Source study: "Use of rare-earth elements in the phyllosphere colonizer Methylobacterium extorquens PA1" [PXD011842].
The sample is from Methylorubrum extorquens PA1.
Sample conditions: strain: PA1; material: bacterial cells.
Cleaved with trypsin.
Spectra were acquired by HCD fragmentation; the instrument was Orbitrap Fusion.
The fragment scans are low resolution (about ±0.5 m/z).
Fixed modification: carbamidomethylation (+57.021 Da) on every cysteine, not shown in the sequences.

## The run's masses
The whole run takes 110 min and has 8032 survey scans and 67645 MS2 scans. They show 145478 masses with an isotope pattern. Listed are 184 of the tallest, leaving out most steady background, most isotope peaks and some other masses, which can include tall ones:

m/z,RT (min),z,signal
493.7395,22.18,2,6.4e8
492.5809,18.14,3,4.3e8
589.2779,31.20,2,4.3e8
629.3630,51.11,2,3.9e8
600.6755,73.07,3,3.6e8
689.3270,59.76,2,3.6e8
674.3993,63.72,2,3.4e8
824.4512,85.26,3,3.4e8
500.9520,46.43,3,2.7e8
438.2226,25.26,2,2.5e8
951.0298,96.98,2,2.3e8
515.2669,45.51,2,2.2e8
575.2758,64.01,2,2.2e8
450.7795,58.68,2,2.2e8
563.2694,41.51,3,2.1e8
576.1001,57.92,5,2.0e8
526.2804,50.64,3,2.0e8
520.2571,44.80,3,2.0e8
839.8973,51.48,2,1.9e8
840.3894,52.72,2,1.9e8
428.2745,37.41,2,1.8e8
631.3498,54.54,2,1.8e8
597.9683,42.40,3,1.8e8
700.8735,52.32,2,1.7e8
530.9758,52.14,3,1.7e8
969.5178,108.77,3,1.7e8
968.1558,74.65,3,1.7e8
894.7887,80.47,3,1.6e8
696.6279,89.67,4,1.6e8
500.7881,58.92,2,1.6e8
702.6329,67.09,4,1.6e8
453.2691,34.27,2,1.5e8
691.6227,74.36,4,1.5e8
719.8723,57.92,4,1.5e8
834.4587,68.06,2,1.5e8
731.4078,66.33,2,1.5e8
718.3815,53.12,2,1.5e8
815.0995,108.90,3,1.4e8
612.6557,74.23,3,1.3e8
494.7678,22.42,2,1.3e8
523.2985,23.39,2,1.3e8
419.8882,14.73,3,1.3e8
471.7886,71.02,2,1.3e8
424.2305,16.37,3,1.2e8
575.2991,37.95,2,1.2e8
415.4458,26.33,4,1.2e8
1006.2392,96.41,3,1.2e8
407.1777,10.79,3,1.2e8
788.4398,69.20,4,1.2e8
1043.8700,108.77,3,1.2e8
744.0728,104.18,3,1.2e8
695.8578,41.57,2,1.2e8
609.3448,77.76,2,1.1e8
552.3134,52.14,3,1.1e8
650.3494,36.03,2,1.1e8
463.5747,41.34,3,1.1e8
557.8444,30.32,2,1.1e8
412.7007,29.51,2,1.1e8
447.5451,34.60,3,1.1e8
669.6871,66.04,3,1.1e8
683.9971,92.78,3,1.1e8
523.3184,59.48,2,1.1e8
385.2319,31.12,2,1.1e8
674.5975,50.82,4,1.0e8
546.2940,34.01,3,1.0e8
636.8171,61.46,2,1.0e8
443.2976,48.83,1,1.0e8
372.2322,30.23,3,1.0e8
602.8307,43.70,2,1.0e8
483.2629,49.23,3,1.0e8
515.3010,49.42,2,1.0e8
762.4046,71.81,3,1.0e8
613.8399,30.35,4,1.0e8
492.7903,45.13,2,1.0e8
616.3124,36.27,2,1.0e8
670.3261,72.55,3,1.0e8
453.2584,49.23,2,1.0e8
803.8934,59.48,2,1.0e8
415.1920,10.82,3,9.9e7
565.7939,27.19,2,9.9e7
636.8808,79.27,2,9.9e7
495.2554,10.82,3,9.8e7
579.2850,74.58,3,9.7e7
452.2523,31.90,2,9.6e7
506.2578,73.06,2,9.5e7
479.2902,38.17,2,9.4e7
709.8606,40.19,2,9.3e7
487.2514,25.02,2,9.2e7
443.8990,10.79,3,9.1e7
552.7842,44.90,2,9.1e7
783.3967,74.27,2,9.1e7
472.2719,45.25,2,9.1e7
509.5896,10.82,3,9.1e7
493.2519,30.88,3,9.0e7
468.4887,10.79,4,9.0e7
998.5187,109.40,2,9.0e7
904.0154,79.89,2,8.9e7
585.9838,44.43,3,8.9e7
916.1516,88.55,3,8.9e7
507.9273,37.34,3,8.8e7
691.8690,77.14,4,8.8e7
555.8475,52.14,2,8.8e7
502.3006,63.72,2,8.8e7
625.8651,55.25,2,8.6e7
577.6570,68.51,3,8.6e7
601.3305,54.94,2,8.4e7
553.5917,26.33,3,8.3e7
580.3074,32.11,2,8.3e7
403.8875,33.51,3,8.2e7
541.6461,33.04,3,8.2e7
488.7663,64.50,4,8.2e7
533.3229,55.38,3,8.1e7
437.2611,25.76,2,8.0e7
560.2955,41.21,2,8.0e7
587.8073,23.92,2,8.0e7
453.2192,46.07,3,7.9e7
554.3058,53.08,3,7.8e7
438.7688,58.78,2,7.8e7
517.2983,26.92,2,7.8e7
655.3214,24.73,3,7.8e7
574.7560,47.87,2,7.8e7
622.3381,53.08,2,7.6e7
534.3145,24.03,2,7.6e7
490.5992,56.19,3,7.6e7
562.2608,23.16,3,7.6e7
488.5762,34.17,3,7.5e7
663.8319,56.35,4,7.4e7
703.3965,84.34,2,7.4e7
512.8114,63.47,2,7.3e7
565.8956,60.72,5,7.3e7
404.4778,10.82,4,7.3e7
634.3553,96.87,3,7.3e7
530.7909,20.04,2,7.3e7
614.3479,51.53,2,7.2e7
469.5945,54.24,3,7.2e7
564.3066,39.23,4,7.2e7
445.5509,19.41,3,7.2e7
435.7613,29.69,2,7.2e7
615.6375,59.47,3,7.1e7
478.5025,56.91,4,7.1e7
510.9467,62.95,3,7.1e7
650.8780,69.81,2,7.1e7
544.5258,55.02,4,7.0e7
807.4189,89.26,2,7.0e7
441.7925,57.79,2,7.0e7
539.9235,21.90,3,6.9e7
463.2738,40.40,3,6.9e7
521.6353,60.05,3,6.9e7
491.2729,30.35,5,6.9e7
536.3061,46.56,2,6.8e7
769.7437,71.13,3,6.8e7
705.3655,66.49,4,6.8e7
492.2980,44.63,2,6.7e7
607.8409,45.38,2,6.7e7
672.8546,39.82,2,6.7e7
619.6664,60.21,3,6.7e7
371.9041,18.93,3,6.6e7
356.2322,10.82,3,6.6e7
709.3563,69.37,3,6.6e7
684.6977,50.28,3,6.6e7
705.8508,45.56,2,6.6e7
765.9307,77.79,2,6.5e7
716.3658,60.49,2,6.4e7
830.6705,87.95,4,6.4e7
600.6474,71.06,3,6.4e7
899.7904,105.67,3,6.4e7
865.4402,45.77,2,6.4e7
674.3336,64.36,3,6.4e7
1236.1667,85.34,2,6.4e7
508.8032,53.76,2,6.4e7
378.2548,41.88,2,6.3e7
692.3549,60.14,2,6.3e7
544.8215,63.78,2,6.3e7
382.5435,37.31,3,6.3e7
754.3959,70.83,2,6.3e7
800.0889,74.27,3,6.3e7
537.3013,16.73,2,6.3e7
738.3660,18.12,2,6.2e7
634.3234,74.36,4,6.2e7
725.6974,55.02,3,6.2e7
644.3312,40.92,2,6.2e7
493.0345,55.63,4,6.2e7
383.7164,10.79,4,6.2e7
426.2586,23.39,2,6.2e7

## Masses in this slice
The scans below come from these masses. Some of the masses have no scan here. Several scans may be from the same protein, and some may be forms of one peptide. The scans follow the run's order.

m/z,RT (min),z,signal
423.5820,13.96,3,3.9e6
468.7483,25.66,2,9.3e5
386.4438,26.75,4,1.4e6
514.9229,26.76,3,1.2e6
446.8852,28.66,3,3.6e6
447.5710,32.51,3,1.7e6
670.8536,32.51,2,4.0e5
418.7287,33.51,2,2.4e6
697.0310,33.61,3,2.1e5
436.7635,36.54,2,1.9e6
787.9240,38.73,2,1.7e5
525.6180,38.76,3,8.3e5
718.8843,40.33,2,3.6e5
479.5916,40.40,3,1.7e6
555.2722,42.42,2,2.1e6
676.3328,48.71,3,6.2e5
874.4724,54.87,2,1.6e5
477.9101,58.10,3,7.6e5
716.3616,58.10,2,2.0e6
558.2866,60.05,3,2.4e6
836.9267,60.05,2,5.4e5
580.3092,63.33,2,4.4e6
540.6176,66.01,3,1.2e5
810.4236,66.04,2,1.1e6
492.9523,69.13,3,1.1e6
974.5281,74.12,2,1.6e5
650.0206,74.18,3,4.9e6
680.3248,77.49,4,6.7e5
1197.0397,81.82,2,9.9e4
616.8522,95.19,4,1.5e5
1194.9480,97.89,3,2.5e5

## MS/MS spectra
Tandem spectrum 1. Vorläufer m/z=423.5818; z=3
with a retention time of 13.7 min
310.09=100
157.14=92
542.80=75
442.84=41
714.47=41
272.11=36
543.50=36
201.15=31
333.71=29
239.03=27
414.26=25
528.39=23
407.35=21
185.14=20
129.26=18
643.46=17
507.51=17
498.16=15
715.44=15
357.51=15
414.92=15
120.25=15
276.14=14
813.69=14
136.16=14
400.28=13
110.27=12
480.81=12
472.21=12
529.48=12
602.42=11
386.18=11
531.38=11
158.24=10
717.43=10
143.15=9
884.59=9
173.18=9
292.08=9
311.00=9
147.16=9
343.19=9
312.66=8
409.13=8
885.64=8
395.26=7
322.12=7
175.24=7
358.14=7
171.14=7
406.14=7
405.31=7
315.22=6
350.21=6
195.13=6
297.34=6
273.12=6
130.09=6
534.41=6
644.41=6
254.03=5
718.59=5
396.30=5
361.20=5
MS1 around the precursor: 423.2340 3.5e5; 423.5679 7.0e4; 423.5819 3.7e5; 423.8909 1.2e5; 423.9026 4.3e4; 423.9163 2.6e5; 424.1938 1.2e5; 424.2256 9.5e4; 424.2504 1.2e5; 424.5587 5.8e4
Fragment matches:
m/z 175.24: y(1)
m/z 272.11: y(2)
m/z 400.28: y(3)
m/z 528.39: y(4)
m/z 643.46: y(5)
m/z 714.47: y(6)
m/z 407.35: y(7)++
m/z 884.59: y(8)
m/z 442.84: y(8)++
m/z 507.51: y(9)++
m/z 542.80: y(10)++
m/z 185.14: b(2)
m/z 157.14: a(2) or y(1)-H2O
m/z 644.41: y(5) isotope
m/z 715.44: y(6) isotope
Peptide candidates:
- AIAEAVADKKPR [secure, 99%]

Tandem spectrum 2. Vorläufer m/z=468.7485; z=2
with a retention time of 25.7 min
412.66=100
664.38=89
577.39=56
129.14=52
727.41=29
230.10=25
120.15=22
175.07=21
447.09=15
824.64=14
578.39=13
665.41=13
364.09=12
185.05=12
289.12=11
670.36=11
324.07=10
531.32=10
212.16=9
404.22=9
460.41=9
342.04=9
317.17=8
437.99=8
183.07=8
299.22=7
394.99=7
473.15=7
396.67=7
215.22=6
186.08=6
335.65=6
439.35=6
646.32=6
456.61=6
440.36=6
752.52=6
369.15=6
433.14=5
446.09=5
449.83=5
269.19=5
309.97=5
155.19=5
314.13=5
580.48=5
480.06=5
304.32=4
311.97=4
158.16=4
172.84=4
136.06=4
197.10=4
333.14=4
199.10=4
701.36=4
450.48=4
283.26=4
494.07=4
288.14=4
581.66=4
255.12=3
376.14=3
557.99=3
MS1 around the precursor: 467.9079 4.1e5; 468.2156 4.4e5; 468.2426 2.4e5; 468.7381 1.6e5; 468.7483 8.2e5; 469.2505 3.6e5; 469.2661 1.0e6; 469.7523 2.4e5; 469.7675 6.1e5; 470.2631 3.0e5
Fragment matches: -
Peptide candidates: no peptide assigned

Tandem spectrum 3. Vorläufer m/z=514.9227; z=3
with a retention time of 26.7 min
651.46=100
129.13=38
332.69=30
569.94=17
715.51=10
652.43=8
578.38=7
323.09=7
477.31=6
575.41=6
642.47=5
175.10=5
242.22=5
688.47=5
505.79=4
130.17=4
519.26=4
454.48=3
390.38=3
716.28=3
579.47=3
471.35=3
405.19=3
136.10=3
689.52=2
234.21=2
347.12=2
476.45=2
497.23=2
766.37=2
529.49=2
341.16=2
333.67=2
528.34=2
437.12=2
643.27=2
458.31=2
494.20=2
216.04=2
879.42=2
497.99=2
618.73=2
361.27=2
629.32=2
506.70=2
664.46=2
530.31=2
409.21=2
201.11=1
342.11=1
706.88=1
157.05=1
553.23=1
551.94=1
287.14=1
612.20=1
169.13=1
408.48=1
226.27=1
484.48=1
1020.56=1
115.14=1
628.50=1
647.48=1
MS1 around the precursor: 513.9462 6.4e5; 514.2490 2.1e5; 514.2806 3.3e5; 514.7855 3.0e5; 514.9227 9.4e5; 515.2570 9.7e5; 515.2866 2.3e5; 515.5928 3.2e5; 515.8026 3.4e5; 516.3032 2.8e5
Fragment matches:
m/z 175.10: y(1)
m/z 332.69: y(5)++
m/z 390.38: y(6)++
m/z 519.26: y(8)++
m/z 569.94: y(9)++
m/z 651.46: y(10)++
m/z 715.51: y(11)++
m/z 477.31: y(11)+++
m/z 242.22: b(2)
m/z 405.19: b(3)
m/z 642.47: y(10)-H2O++
m/z 136.10: imm. Y
Peptide candidates:
- LKYTEEDFRGER [secure, 99%]

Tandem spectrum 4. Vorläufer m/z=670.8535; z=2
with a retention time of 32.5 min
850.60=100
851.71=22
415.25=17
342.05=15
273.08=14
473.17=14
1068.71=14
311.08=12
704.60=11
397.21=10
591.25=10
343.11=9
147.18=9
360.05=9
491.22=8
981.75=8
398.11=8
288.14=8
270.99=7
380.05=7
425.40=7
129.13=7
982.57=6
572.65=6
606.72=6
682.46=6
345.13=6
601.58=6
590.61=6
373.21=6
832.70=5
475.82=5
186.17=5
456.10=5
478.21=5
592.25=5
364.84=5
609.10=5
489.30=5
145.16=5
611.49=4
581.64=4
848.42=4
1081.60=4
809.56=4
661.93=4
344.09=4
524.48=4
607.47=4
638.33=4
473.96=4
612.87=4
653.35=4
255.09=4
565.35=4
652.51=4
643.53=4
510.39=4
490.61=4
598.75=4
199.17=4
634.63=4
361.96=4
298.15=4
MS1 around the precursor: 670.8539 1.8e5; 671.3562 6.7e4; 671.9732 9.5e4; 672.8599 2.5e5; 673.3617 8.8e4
Fragment matches:
m/z 147.18: y(1)
m/z 373.21: y(3)
m/z 510.39: y(4)
m/z 611.49: y(5)
m/z 682.46: y(6)
m/z 850.60: y(8)
m/z 981.75: y(9)
m/z 1068.71: y(10)
m/z 145.16: b(2)
m/z 273.08: b(3)
m/z 360.05: b(4)
m/z 491.22: b(5)
m/z 1081.60: b(11)
m/z 129.13: y(1)-H2O
m/z 832.70: y(8)-H2O
m/z 255.09: b(3)-H2O
m/z 473.17: b(5)-H2O
m/z 342.05: y(6)++ or b(4)-H2O
m/z 851.71: y(8) isotope
m/z 982.57: y(9) isotope
Peptide candidates:
- SGQSMPAATHLIK [secure, 99%]

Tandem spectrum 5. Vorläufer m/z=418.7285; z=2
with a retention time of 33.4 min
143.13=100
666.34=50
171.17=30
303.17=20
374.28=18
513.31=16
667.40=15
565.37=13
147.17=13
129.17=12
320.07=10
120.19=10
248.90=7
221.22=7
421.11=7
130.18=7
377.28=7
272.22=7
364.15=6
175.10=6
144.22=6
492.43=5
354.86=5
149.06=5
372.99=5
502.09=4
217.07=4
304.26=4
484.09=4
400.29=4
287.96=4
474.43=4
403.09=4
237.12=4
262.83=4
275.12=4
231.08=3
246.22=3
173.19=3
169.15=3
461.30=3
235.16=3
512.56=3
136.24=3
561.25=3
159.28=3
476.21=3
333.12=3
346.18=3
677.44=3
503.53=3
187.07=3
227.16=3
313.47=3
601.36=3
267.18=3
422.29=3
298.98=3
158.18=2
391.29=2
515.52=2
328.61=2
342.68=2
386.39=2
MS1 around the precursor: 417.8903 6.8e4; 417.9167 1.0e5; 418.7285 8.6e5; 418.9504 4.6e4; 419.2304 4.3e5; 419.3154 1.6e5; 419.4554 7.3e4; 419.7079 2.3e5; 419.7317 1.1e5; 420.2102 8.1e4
Fragment matches:
m/z 147.17: y(1)
m/z 246.22: y(2)
m/z 303.17: y(3)
m/z 565.37: y(5)
m/z 666.34: y(6)
m/z 171.17: b(2)
m/z 272.22: b(3)
m/z 129.17: y(1)-H2O
m/z 400.29: y(4)-H2O
m/z 374.28: y(7)-H2O++
m/z 143.13: a(2)
m/z 120.19: imm. F
m/z 667.40: y(6) isotope
Peptide candidates:
- AVTFDGVK [uncertain, 55%]

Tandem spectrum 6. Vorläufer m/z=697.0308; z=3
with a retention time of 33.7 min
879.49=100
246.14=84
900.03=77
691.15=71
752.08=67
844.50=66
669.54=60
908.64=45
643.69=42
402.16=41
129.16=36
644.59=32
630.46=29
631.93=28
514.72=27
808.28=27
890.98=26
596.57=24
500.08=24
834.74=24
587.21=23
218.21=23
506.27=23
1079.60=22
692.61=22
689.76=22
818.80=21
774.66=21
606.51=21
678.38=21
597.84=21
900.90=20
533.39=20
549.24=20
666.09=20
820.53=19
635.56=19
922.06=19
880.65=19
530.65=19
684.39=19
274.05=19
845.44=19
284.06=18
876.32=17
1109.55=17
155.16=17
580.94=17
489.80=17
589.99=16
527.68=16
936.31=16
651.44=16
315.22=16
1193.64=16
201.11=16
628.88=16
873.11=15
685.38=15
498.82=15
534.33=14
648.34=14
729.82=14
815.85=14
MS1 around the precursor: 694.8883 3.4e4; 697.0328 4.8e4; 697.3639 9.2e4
Fragment matches:
m/z 218.21: y(2)
m/z 533.39: y(5)
m/z 879.49: y(8)
m/z 1079.60: y(10)
m/z 1193.64: y(11)
m/z 752.08: y(14)++
m/z 815.85: y(15)++
m/z 844.50: y(16)++
m/z 908.64: y(17)++
m/z 643.69: y(18)+++
m/z 274.05: b(2)
m/z 402.16: b(3)
m/z 587.21: b(5)
m/z 684.39: b(6)
m/z 549.24: b(10)++
m/z 129.16: y(1)-H2O
m/z 246.14: a(2)
m/z 691.15: precursor-H2O+++
m/z 880.65: y(8) isotope
Peptide candidates:
- CIQGKPIVNSISMKEGEAK [secure, 99%]

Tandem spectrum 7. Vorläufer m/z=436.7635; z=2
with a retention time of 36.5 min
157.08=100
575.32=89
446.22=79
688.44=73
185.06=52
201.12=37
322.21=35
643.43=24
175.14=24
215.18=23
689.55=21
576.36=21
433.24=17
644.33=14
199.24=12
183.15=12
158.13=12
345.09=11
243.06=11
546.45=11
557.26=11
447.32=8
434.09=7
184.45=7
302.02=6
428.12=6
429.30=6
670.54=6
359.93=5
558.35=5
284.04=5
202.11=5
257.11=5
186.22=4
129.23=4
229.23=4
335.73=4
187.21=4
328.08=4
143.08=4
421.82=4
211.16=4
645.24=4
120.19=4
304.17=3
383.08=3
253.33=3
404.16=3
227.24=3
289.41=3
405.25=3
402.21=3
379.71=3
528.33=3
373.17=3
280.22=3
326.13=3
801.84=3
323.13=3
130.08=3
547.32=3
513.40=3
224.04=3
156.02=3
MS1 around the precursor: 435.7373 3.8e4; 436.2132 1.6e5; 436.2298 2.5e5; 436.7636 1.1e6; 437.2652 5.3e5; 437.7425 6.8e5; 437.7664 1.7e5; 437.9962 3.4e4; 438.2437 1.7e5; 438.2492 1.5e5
Fragment matches:
m/z 175.14: y(1)
m/z 446.22: y(4)
m/z 575.32: y(5)
m/z 688.44: y(6)
m/z 185.06: b(2)
m/z 528.33: b(5)
m/z 257.11: y(2)-NH3
m/z 557.26: y(5)-H2O
m/z 280.22: b(3)-H2O
m/z 157.08: a(2)
m/z 345.09: y(3) or y(6)++
m/z 447.32: y(4) isotope
m/z 576.36: y(5) isotope
m/z 689.55: y(6) isotope
Peptide candidates:
- ALIETAVR [secure, 99%]

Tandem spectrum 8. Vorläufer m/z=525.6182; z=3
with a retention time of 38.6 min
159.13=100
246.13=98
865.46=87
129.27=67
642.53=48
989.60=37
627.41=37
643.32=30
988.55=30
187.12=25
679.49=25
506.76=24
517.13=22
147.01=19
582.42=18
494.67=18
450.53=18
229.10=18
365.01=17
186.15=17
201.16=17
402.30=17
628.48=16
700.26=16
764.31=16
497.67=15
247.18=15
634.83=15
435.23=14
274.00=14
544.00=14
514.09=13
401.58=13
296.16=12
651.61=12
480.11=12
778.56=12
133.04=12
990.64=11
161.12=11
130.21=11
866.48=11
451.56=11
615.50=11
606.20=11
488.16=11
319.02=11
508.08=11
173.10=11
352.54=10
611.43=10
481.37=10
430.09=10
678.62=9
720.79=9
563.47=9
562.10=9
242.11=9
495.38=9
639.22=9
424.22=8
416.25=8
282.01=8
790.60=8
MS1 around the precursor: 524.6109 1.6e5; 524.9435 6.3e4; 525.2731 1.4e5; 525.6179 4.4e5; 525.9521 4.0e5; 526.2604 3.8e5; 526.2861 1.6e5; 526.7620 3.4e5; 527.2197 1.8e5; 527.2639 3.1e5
Relative to scan 6, the neutral mass is about 514.24 Da lighter. Shared peaks include scan 6's b(2) and b(3). Moved by the same mass, divided by the ion's charge: that scan's y(8) to 365.01 (y(3) here), y(11) to 679.49 (y(6) here), y(14)++ to 494.67 (y(9)++ here), y(17)++ to 651.61 (y(12)++ here).
Fragment matches:
m/z 147.01: y(1)
m/z 365.01: y(3)
m/z 679.49: y(6)
m/z 778.56: y(7)
m/z 988.55: y(9)
m/z 494.67: y(9)++
m/z 651.61: y(12)++
m/z 274.00: b(2)
m/z 402.30: b(3)
m/z 606.20: b(11)++
m/z 642.53: y(12)-H2O++
m/z 133.04: a(1)
m/z 246.13: a(2)
Peptide candidates:
- CIQGKPIVNSISMK [secure, 99%]

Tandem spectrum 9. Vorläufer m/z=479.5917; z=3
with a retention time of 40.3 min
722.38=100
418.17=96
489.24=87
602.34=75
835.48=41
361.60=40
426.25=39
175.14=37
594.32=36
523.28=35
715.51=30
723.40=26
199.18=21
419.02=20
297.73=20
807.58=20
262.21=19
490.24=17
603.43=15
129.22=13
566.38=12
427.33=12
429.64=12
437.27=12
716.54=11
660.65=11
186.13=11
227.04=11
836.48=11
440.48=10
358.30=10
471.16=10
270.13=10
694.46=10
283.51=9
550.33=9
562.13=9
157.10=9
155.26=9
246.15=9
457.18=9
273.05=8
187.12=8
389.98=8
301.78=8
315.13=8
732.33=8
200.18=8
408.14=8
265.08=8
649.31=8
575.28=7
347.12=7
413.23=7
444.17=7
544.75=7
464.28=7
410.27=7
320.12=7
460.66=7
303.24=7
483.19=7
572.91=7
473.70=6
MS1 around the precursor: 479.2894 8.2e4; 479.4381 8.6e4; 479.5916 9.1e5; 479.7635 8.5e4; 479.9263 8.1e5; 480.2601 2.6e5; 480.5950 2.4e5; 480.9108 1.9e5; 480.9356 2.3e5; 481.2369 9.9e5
Fragment matches:
m/z 175.14: y(1)
m/z 489.24: y(5)
m/z 602.34: y(6)
m/z 301.78: y(6)++
m/z 715.51: y(7)
m/z 358.30: y(7)++
m/z 426.25: b(4)
m/z 523.28: b(5)
m/z 262.21: b(5)++
m/z 594.32: b(6)
m/z 297.73: b(6)++
m/z 722.38: b(7)
m/z 361.60: b(7)++
m/z 835.48: b(8)
m/z 157.10: y(1)-H2O
m/z 413.23: y(8)-H2O++
m/z 408.14: b(4)-H2O
m/z 129.22: a(1)
m/z 418.17: y(4) or b(8)++
m/z 473.70: precursor-H2O+++
m/z 427.33: b(4) isotope
m/z 490.24: y(5) isotope
m/z 603.43: y(6) isotope
m/z 716.54: y(7) isotope
m/z 723.40: b(7) isotope
m/z 836.48: b(8) isotope
Peptide candidates:
- RPGDPAQIIAGADR [secure, 99%]

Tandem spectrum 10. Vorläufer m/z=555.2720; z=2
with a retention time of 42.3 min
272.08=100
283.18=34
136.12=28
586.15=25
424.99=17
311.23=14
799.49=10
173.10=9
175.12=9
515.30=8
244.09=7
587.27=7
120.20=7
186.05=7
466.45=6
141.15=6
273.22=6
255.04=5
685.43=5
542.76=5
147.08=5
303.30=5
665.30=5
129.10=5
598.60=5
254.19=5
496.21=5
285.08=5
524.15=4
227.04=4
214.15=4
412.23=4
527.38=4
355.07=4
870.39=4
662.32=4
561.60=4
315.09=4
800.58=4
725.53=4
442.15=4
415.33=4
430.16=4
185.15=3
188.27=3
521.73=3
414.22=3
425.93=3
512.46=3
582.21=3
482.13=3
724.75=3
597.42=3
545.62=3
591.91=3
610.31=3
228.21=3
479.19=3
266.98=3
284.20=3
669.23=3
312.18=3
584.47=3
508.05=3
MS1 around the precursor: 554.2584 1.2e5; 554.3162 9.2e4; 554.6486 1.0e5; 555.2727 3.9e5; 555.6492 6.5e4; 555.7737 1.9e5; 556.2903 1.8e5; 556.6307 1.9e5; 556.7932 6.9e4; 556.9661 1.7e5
Fragment matches:
m/z 175.12: y(1)
m/z 272.08: y(2)
m/z 515.30: y(5)
m/z 586.15: y(6)
m/z 685.43: y(7)
m/z 799.49: y(8)
m/z 311.23: b(2)
m/z 424.99: b(3)
m/z 524.15: b(4)
m/z 254.19: y(2)-H2O
m/z 283.18: a(2)
m/z 496.21: a(4)
m/z 120.20: imm. F
m/z 425.93: b(3) isotope
m/z 587.27: y(6) isotope
m/z 800.58: y(8) isotope
Peptide candidates:
- YFNVAGADPR [secure, 99%]

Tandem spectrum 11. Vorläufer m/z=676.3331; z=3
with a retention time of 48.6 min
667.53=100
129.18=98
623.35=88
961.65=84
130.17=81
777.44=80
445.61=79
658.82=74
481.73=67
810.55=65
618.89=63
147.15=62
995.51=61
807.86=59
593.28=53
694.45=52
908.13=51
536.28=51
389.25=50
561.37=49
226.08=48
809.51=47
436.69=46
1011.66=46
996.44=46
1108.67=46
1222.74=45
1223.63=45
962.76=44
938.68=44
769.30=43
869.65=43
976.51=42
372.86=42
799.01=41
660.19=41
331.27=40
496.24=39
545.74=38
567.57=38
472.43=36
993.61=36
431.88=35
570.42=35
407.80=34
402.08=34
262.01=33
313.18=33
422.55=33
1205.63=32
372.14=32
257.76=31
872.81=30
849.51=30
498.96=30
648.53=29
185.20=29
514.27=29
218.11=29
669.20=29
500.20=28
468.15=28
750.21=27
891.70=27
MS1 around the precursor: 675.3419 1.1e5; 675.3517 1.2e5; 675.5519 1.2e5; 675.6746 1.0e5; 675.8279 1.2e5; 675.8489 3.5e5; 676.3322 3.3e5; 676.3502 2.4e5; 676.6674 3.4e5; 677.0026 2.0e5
Fragment matches:
m/z 147.15: y(1)
m/z 389.25: y(3)
m/z 536.28: y(4)
m/z 623.35: y(5)
m/z 694.45: y(6)
m/z 809.51: y(7)
m/z 995.51: y(9)
m/z 496.24: b(5)
m/z 777.44: b(8)
m/z 961.65: b(10)
m/z 667.53: b(14)++
m/z 129.18: y(1)-H2O
m/z 962.76: b(10) isotope
m/z 996.44: y(9) isotope
Peptide candidates:
- ATADHAPLLAAGEDASFQNK [secure, 99%]

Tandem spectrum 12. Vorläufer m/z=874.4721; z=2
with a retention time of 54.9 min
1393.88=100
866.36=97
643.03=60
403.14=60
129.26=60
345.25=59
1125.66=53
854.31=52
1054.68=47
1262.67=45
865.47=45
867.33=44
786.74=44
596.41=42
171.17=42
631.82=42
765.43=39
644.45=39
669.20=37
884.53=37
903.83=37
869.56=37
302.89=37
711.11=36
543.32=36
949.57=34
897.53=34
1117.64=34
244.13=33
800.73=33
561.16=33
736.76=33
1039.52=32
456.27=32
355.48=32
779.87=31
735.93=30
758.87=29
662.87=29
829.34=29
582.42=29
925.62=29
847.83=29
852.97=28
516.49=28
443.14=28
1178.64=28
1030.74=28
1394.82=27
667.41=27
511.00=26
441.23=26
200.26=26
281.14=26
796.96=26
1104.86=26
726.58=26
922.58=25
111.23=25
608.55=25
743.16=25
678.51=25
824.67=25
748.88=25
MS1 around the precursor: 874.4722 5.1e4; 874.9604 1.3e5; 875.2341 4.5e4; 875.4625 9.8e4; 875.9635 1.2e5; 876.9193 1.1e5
Fragment matches:
m/z 345.25: y(3)
m/z 644.45: y(6)
m/z 786.74: y(8)
m/z 949.57: y(9)
m/z 1178.64: y(11)
m/z 1393.88: y(13)
m/z 355.48: b(3)
m/z 456.27: b(4)
m/z 1104.86: b(10)
m/z 667.41: b(6)-NH3
m/z 865.47: precursor-H2O++
m/z 1394.82: y(13) isotope
Peptide candidates:
- KLITNNDYAAALDVAR [probable, 90%]

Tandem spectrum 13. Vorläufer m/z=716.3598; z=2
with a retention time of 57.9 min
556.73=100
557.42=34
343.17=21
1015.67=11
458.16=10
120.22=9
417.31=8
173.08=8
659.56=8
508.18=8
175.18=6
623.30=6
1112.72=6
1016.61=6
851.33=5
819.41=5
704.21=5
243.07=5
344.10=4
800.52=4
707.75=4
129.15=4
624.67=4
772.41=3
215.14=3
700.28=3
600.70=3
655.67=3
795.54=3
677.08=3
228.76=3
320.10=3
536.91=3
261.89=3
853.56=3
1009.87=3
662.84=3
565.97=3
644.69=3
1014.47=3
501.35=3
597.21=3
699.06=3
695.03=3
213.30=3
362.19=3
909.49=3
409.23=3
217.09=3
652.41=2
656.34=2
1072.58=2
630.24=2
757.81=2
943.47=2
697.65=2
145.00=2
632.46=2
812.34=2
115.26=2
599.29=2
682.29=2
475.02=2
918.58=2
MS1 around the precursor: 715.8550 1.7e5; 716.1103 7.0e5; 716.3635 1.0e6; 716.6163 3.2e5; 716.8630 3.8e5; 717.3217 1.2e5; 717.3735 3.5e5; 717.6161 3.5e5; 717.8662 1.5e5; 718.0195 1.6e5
Fragment matches:
m/z 175.18: y(1)
m/z 819.41: y(7)
m/z 918.58: y(8)
m/z 1112.72: y(10)
m/z 556.73: y(10)++
m/z 173.08: b(2)
m/z 320.10: b(3)
m/z 417.31: y(3) or b(4)
m/z 1015.67: y(9) or b(10)
m/z 120.22: imm. F
Peptide candidates:
- TAFPPVDGTEIER [secure, 99%]

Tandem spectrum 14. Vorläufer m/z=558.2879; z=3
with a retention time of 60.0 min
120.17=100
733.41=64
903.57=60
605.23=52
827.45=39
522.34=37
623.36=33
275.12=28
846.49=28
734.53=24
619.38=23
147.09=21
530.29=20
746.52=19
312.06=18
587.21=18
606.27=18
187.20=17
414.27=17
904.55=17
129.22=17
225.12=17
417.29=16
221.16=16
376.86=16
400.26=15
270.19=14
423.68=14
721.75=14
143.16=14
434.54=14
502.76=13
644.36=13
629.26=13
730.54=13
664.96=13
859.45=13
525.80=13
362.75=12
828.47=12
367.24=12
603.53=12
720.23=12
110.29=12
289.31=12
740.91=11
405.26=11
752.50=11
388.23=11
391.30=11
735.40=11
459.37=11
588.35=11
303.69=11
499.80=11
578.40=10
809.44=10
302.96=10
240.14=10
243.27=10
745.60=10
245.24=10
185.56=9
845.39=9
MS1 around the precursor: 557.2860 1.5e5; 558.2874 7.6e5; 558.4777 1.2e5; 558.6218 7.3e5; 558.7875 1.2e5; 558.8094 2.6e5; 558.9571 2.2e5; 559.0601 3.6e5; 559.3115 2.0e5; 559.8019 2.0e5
Fragment matches:
m/z 147.09: y(1)
m/z 275.12: y(3)
m/z 388.23: y(4)
m/z 459.37: y(5)
m/z 619.38: y(6)
m/z 733.41: y(7)
m/z 367.24: y(7)++
m/z 846.49: y(8)
m/z 423.68: y(8)++
m/z 903.57: y(9)
m/z 525.80: y(10)++
m/z 225.12: b(2)
m/z 522.34: b(5)
m/z 623.36: b(6)
m/z 827.45: b(8)
m/z 414.27: b(8)++
m/z 809.44: b(8)-H2O
m/z 120.17: imm. F
m/z 734.53: y(7) isotope
m/z 828.47: b(8) isotope
m/z 904.55: y(9) isotope
Peptide candidates:
- HSSPLTFGLNCALGAK [secure, 99%]

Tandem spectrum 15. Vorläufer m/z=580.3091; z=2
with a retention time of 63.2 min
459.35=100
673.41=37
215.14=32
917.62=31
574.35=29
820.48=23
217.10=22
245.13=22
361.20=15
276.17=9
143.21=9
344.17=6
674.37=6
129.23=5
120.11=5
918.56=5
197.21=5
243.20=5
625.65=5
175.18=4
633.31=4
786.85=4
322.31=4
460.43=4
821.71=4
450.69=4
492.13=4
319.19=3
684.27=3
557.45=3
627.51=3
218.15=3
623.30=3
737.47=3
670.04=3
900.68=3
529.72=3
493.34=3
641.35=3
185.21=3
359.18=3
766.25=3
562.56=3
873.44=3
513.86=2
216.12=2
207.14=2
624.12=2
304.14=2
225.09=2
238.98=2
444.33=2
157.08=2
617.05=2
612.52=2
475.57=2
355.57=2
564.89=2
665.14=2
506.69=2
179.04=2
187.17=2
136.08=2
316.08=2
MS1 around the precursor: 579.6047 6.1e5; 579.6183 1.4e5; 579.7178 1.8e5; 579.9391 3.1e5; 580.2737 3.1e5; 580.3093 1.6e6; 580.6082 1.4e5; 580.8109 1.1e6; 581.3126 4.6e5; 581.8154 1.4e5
Fragment matches:
m/z 175.18: y(1)
m/z 304.14: y(2)
m/z 361.20: y(3)
m/z 574.35: y(5)
m/z 673.41: y(6)
m/z 820.48: y(7)
m/z 917.62: y(8)
m/z 243.20: b(2)
m/z 344.17: y(3)-NH3
m/z 225.09: b(2)-H2O
m/z 322.31: b(3)-H2O
m/z 215.14: a(2)
m/z 459.35: y(8)++ or a(4)
m/z 120.11: imm. F
m/z 674.37: y(6) isotope
m/z 918.56: y(8) isotope
Peptide candidates:
- EIPFVNVGER [secure, 99%]

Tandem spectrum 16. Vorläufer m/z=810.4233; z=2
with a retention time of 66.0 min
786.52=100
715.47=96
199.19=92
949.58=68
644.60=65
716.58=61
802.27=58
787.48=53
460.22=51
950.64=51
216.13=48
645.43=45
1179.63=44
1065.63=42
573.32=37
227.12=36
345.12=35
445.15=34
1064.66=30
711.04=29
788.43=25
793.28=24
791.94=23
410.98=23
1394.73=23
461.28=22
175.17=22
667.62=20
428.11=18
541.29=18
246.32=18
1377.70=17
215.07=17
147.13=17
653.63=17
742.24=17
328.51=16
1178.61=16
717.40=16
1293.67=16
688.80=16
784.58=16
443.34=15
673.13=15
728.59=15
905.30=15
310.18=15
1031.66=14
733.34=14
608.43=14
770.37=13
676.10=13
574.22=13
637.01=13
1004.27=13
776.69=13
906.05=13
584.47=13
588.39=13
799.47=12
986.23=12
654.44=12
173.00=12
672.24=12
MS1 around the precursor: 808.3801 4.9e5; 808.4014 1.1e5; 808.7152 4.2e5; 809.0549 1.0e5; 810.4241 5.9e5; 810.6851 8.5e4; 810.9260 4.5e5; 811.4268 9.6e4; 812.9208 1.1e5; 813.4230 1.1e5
Relative to scan 12, the neutral mass is about 128.10 Da lighter. Recurring here: that scan's y(3), y(6), y(8), y(9) and y(11). Shifted by that mass: scan 12's b(3) to 227.12 (b(2) here), b(4) to 328.51 (b(3) here).
Fragment matches:
m/z 175.17: y(1)
m/z 246.32: y(2)
m/z 345.12: y(3)
m/z 460.22: y(4)
m/z 573.32: y(5)
m/z 644.60: y(6)
m/z 715.47: y(7)
m/z 786.52: y(8)
m/z 949.58: y(9)
m/z 1064.66: y(10)
m/z 1178.61: y(11)
m/z 227.12: b(2)
m/z 328.51: b(3)
m/z 905.30: b(8)
m/z 443.34: y(4)-NH3
m/z 310.18: b(3)-H2O
m/z 199.19: a(2)
m/z 802.27: precursor-NH3++
m/z 461.28: y(4) isotope
m/z 574.22: y(5) isotope
m/z 787.48: y(8) isotope
m/z 950.64: y(9) isotope
Peptide candidates:
- LITNNDYAAALDVAR [secure, 99%]

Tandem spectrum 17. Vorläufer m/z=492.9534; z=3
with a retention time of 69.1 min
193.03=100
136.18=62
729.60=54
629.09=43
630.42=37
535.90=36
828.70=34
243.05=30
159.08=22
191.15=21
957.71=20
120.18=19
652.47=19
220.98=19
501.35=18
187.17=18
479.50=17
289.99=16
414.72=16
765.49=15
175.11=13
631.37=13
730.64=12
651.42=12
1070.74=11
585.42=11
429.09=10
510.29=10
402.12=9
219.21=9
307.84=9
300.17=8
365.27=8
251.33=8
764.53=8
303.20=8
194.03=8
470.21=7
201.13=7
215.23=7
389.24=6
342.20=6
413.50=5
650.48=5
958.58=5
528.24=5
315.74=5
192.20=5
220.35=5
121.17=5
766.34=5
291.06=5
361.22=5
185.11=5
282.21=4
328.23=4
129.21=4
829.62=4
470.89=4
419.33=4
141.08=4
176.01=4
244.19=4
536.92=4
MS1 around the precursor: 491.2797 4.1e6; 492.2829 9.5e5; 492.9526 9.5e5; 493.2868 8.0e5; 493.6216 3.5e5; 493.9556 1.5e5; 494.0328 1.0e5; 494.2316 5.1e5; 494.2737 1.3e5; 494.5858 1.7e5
Fragment matches:
m/z 175.11: y(1)
m/z 303.20: y(2)
m/z 402.12: y(3)
m/z 501.35: y(4)
m/z 251.33: y(4)++
m/z 630.42: y(5)
m/z 315.74: y(5)++
m/z 729.60: y(6)
m/z 365.27: y(6)++
m/z 828.70: y(7)
m/z 414.72: y(7)++
m/z 957.71: y(8)
m/z 479.50: y(8)++
m/z 1070.74: y(9)
m/z 535.90: y(9)++
m/z 585.42: y(10)++
m/z 629.09: y(11)++
m/z 220.98: b(2)
m/z 389.24: b(4)-H2O
m/z 193.03: a(2)
m/z 136.18: imm. Y
m/z 631.37: y(5) isotope
m/z 730.64: y(6) isotope
m/z 829.62: y(7) isotope
Peptide candidates:
- GYSVLEVVEVVKR [secure, 99%]

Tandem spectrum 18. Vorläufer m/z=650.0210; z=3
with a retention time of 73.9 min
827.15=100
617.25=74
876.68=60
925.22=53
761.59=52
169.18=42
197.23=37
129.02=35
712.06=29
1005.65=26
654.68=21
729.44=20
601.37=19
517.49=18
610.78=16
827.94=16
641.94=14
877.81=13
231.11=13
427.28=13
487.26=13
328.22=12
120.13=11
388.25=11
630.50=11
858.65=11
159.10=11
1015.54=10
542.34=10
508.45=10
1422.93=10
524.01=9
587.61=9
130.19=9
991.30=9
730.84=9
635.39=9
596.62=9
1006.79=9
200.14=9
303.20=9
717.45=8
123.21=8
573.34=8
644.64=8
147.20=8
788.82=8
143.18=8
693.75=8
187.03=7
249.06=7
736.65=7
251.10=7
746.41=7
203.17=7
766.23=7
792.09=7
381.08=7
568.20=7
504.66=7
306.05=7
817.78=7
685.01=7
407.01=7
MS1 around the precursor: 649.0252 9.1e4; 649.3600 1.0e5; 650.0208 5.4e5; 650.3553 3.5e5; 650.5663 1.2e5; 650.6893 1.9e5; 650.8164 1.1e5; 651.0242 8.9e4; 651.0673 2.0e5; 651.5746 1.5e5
Fragment matches:
m/z 147.20: y(1)
m/z 159.10: y(3)++
m/z 388.25: y(4)
m/z 517.49: y(5)
m/z 630.50: y(6)
m/z 729.44: y(7)
m/z 858.65: y(8)
m/z 1005.65: y(9)
m/z 654.68: y(12)++
m/z 1422.93: y(13)
m/z 712.06: y(13)++
m/z 761.59: y(14)++
m/z 827.15: y(15)++
m/z 876.68: y(16)++
m/z 925.22: y(17)++
m/z 617.25: y(17)+++
m/z 197.23: b(2)
m/z 427.28: b(4)
m/z 601.37: b(11)-H2O++
m/z 169.18: a(2)
m/z 610.78: y(11)++ or b(11)++
m/z 120.13: imm. F
m/z 1006.79: y(9) isotope
Peptide candidates:
- VPVMVDSSKFEVIEAGLK [secure, 99%]

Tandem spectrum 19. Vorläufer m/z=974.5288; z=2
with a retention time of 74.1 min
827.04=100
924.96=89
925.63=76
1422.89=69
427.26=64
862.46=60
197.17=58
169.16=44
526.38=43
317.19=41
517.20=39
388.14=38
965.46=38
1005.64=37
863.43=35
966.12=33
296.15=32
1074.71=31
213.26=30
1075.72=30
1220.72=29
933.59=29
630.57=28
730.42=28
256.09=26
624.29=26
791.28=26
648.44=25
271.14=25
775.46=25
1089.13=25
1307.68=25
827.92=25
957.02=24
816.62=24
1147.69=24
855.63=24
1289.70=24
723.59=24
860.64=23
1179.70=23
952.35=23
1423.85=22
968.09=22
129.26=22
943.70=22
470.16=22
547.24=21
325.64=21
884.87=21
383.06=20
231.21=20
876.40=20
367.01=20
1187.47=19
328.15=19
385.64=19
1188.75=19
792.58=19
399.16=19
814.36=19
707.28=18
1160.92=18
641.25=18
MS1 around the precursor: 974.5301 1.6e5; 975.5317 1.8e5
The same neutral mass as scan 18, at another charge and at about the same time. The peaks in common include scan 18's y(4), y(5), y(6), y(9), y(13), y(15)++, y(16)++ and y(17)++.
Fragment matches:
m/z 317.19: y(3)
m/z 388.14: y(4)
m/z 517.20: y(5)
m/z 630.57: y(6)
m/z 1005.64: y(9)
m/z 1220.72: y(11)
m/z 1307.68: y(12)
m/z 1422.89: y(13)
m/z 827.04: y(15)++
m/z 876.40: y(16)++
m/z 924.96: y(17)++
m/z 197.17: b(2)
m/z 296.15: b(3)
m/z 427.26: b(4)
m/z 526.38: b(5)
m/z 641.25: b(6)
m/z 943.70: b(9)
m/z 816.62: b(15)++
m/z 129.26: y(1)-H2O
m/z 1289.70: y(12)-H2O
m/z 169.16: a(2)
m/z 399.16: a(4)
m/z 965.46: precursor-H2O++
m/z 1423.85: y(13) isotope
Peptide candidates:
- VPVMVDSSKFEVIEAGLK [secure, 99%]

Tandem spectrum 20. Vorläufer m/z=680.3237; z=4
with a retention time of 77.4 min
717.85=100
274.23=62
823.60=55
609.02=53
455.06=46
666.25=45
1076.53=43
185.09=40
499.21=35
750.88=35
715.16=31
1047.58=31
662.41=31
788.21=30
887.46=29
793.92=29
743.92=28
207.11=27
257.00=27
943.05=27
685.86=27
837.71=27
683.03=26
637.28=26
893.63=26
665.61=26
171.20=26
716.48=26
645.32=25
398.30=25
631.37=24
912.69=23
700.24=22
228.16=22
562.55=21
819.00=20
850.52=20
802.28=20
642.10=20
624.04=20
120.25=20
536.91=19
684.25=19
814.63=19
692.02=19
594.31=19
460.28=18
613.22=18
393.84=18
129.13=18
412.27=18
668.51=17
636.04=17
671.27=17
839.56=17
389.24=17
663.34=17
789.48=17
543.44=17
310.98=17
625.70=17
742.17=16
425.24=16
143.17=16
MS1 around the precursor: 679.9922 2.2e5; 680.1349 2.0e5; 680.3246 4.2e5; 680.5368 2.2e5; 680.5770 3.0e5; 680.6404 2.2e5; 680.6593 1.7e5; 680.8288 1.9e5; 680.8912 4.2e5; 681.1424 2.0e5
Fragment matches:
m/z 425.24: y(3)
m/z 637.28: y(5)
m/z 839.56: y(7)
m/z 609.02: y(10)++
m/z 715.16: y(13)++
m/z 837.71: y(15)++
m/z 887.46: y(16)++
m/z 645.32: b(13)++
m/z 185.09: a(2)
m/z 120.25: imm. F
Peptide candidates:
- LVGEFAASGLVNMVGGCCGTTPDHIR [probable, 90%]

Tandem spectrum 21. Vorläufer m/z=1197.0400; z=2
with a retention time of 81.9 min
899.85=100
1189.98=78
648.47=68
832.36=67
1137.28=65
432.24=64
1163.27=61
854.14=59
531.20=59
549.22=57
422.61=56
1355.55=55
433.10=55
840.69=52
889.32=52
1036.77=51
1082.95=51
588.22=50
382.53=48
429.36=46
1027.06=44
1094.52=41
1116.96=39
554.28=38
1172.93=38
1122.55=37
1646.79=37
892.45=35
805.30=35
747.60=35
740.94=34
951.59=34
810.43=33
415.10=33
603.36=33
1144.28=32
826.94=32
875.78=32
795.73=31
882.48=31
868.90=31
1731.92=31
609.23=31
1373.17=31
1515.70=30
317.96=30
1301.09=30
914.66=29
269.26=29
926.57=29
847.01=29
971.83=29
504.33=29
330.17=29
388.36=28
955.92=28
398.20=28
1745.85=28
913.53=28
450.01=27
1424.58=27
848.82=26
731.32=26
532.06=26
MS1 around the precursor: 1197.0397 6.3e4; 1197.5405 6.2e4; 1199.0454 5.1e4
Fragment matches:
m/z 554.28: y(4)
m/z 1515.70: y(13)
m/z 1646.79: y(14)
m/z 1745.85: y(15)
m/z 450.01: b(5)
m/z 549.22: b(6)
m/z 648.47: b(7)
m/z 747.60: b(8)
m/z 432.24: b(5)-H2O
m/z 531.20: b(6)-H2O
m/z 532.06: b(6)-H2O isotope
Peptide candidates:
- SYGAAVVVMAFDEQGQADSYER [probable, 90%]

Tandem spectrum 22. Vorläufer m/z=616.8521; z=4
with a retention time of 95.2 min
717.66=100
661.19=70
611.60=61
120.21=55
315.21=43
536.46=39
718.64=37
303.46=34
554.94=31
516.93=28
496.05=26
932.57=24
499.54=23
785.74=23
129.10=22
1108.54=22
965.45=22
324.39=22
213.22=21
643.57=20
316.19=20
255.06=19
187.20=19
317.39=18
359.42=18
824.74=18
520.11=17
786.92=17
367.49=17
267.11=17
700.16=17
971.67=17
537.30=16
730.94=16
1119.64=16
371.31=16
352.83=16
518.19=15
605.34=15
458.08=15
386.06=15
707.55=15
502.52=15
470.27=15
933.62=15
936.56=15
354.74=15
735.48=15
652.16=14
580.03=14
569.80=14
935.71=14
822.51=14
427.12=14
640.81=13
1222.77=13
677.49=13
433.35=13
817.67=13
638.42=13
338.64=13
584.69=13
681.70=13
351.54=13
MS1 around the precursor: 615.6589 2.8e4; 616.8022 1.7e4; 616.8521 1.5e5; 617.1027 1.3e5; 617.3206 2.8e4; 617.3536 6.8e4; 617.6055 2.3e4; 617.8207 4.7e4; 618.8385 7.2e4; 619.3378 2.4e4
Fragment matches:
m/z 315.21: y(3)
m/z 499.54: y(5)
m/z 971.67: y(9)
m/z 1108.54: y(10)
m/z 554.94: y(10)++
m/z 661.19: y(12)++
m/z 717.66: y(13)++
m/z 824.74: y(15)++
m/z 965.45: y(18)++
m/z 681.70: y(19)+++
m/z 536.46: b(4)
m/z 817.67: b(7)
m/z 932.57: b(8)
m/z 129.10: y(1)-H2O
m/z 267.11: a(2)
m/z 611.60: y(11)++ or y(17)+++
m/z 120.21: imm. F
m/z 537.30: b(4) isotope
m/z 933.62: b(8) isotope
Peptide candidates:
- FFKIPLADVIVLHDELDLAPAK [secure, 99%]

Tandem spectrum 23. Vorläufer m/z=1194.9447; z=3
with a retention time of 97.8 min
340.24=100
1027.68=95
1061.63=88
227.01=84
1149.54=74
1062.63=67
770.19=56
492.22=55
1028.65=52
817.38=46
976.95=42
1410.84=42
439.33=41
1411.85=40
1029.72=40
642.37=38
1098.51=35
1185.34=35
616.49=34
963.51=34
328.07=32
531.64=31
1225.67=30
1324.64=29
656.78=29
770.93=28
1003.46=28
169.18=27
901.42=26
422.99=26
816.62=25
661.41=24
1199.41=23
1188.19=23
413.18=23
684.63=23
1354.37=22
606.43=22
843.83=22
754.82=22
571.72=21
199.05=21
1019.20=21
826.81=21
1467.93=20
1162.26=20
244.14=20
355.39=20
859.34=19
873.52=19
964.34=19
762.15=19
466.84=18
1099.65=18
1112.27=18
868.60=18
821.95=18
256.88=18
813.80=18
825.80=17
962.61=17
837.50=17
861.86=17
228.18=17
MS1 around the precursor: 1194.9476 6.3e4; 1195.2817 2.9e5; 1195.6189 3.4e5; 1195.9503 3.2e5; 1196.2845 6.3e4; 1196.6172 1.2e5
Fragment matches:
m/z 492.22: y(4)
m/z 606.43: y(5)
m/z 816.62: y(7)
m/z 1027.68: y(9)
m/z 1098.51: y(10)
m/z 770.19: y(14)++
m/z 962.61: b(9)
m/z 1061.63: b(10)
m/z 531.64: b(10)++
m/z 1410.84: b(13)
m/z 754.82: b(14)++
m/z 873.52: b(8)-H2O
m/z 1028.65: y(9) isotope
m/z 1062.63: b(10) isotope
m/z 1099.65: y(10) isotope
m/z 1411.85: b(13) isotope
Peptide candidates:
- HFIFSSTAAVYGEPEIVPVPETLAPNPINPYGR [probable, 90%]

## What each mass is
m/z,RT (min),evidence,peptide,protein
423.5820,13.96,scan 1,AIAEAVADKKPR,metH
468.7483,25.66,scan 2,unlabelled,-
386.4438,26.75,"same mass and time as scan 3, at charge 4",LKYTEEDFRGER,metH
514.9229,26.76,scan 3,LKYTEEDFRGER,metH
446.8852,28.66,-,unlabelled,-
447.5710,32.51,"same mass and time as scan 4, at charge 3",SGQSMPAATHLIK,galE
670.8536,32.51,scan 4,SGQSMPAATHLIK,galE
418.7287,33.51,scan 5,AVTFDGVK (uncertain),"metH, if the peptide is right"
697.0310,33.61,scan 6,CIQGKPIVNSISMKEGEAK,metH
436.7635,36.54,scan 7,ALIETAVR,galE
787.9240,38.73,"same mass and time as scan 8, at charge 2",CIQGKPIVNSISMK,metH
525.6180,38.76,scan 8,CIQGKPIVNSISMK,metH
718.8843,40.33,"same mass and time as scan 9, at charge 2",RPGDPAQIIAGADR,galE
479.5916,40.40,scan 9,RPGDPAQIIAGADR,galE
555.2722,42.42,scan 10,YFNVAGADPR,galE
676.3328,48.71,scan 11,ATADHAPLLAAGEDASFQNK,pth
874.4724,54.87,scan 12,KLITNNDYAAALDVAR,metH
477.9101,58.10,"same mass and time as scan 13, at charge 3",TAFPPVDGTEIER,metH
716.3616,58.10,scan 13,TAFPPVDGTEIER,metH
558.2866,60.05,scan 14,HSSPLTFGLNCALGAK,metH
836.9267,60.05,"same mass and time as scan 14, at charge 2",HSSPLTFGLNCALGAK,metH
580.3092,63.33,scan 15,EIPFVNVGER,metH
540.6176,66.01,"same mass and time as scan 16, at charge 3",LITNNDYAAALDVAR,metH
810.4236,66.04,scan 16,LITNNDYAAALDVAR,metH
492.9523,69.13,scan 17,GYSVLEVVEVVKR,galE
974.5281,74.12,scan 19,VPVMVDSSKFEVIEAGLK,metH
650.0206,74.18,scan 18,VPVMVDSSKFEVIEAGLK,metH
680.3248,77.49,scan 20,LVGEFAASGLVNMVGGCCGTTPDHIR,metH
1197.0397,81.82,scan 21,SYGAAVVVMAFDEQGQADSYER,metH
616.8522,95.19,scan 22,FFKIPLADVIVLHDELDLAPAK,pth
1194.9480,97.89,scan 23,HFIFSSTAAVYGEPEIVPVPETLAPNPINPYGR,galE

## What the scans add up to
- Scans 1, 3, 6, 8, 12, 13, 14, 15, 16, 18, 19, 20 and 21: 12 peptides of Methionine synthase (metH, A0AAX3WM97, Methylorubrum extorquens). These scans cover residues 2-14, 38-49, 244-259, 301-338, 360-369, 380-395, 436-472 and 482-503 of its 1250 residues. Scan 5 may belong here too.
- Scans 4, 7, 9, 10, 17 and 23: 6 peptides of UDP-glucose 4-epimerase (galE, A0A2N9AP25, Methylorubrum extorquens). These scans cover residues 100-107, 112-144, 169-178, 181-193, 257-269 and 283-296 of its 330 residues.
- Scans 11 and 22: 2 peptides of Peptidyl-tRNA hydrolase (pth, A9W5L3, Methylorubrum extorquens). These scans cover residues 78-99 and 163-182 of its 210 residues.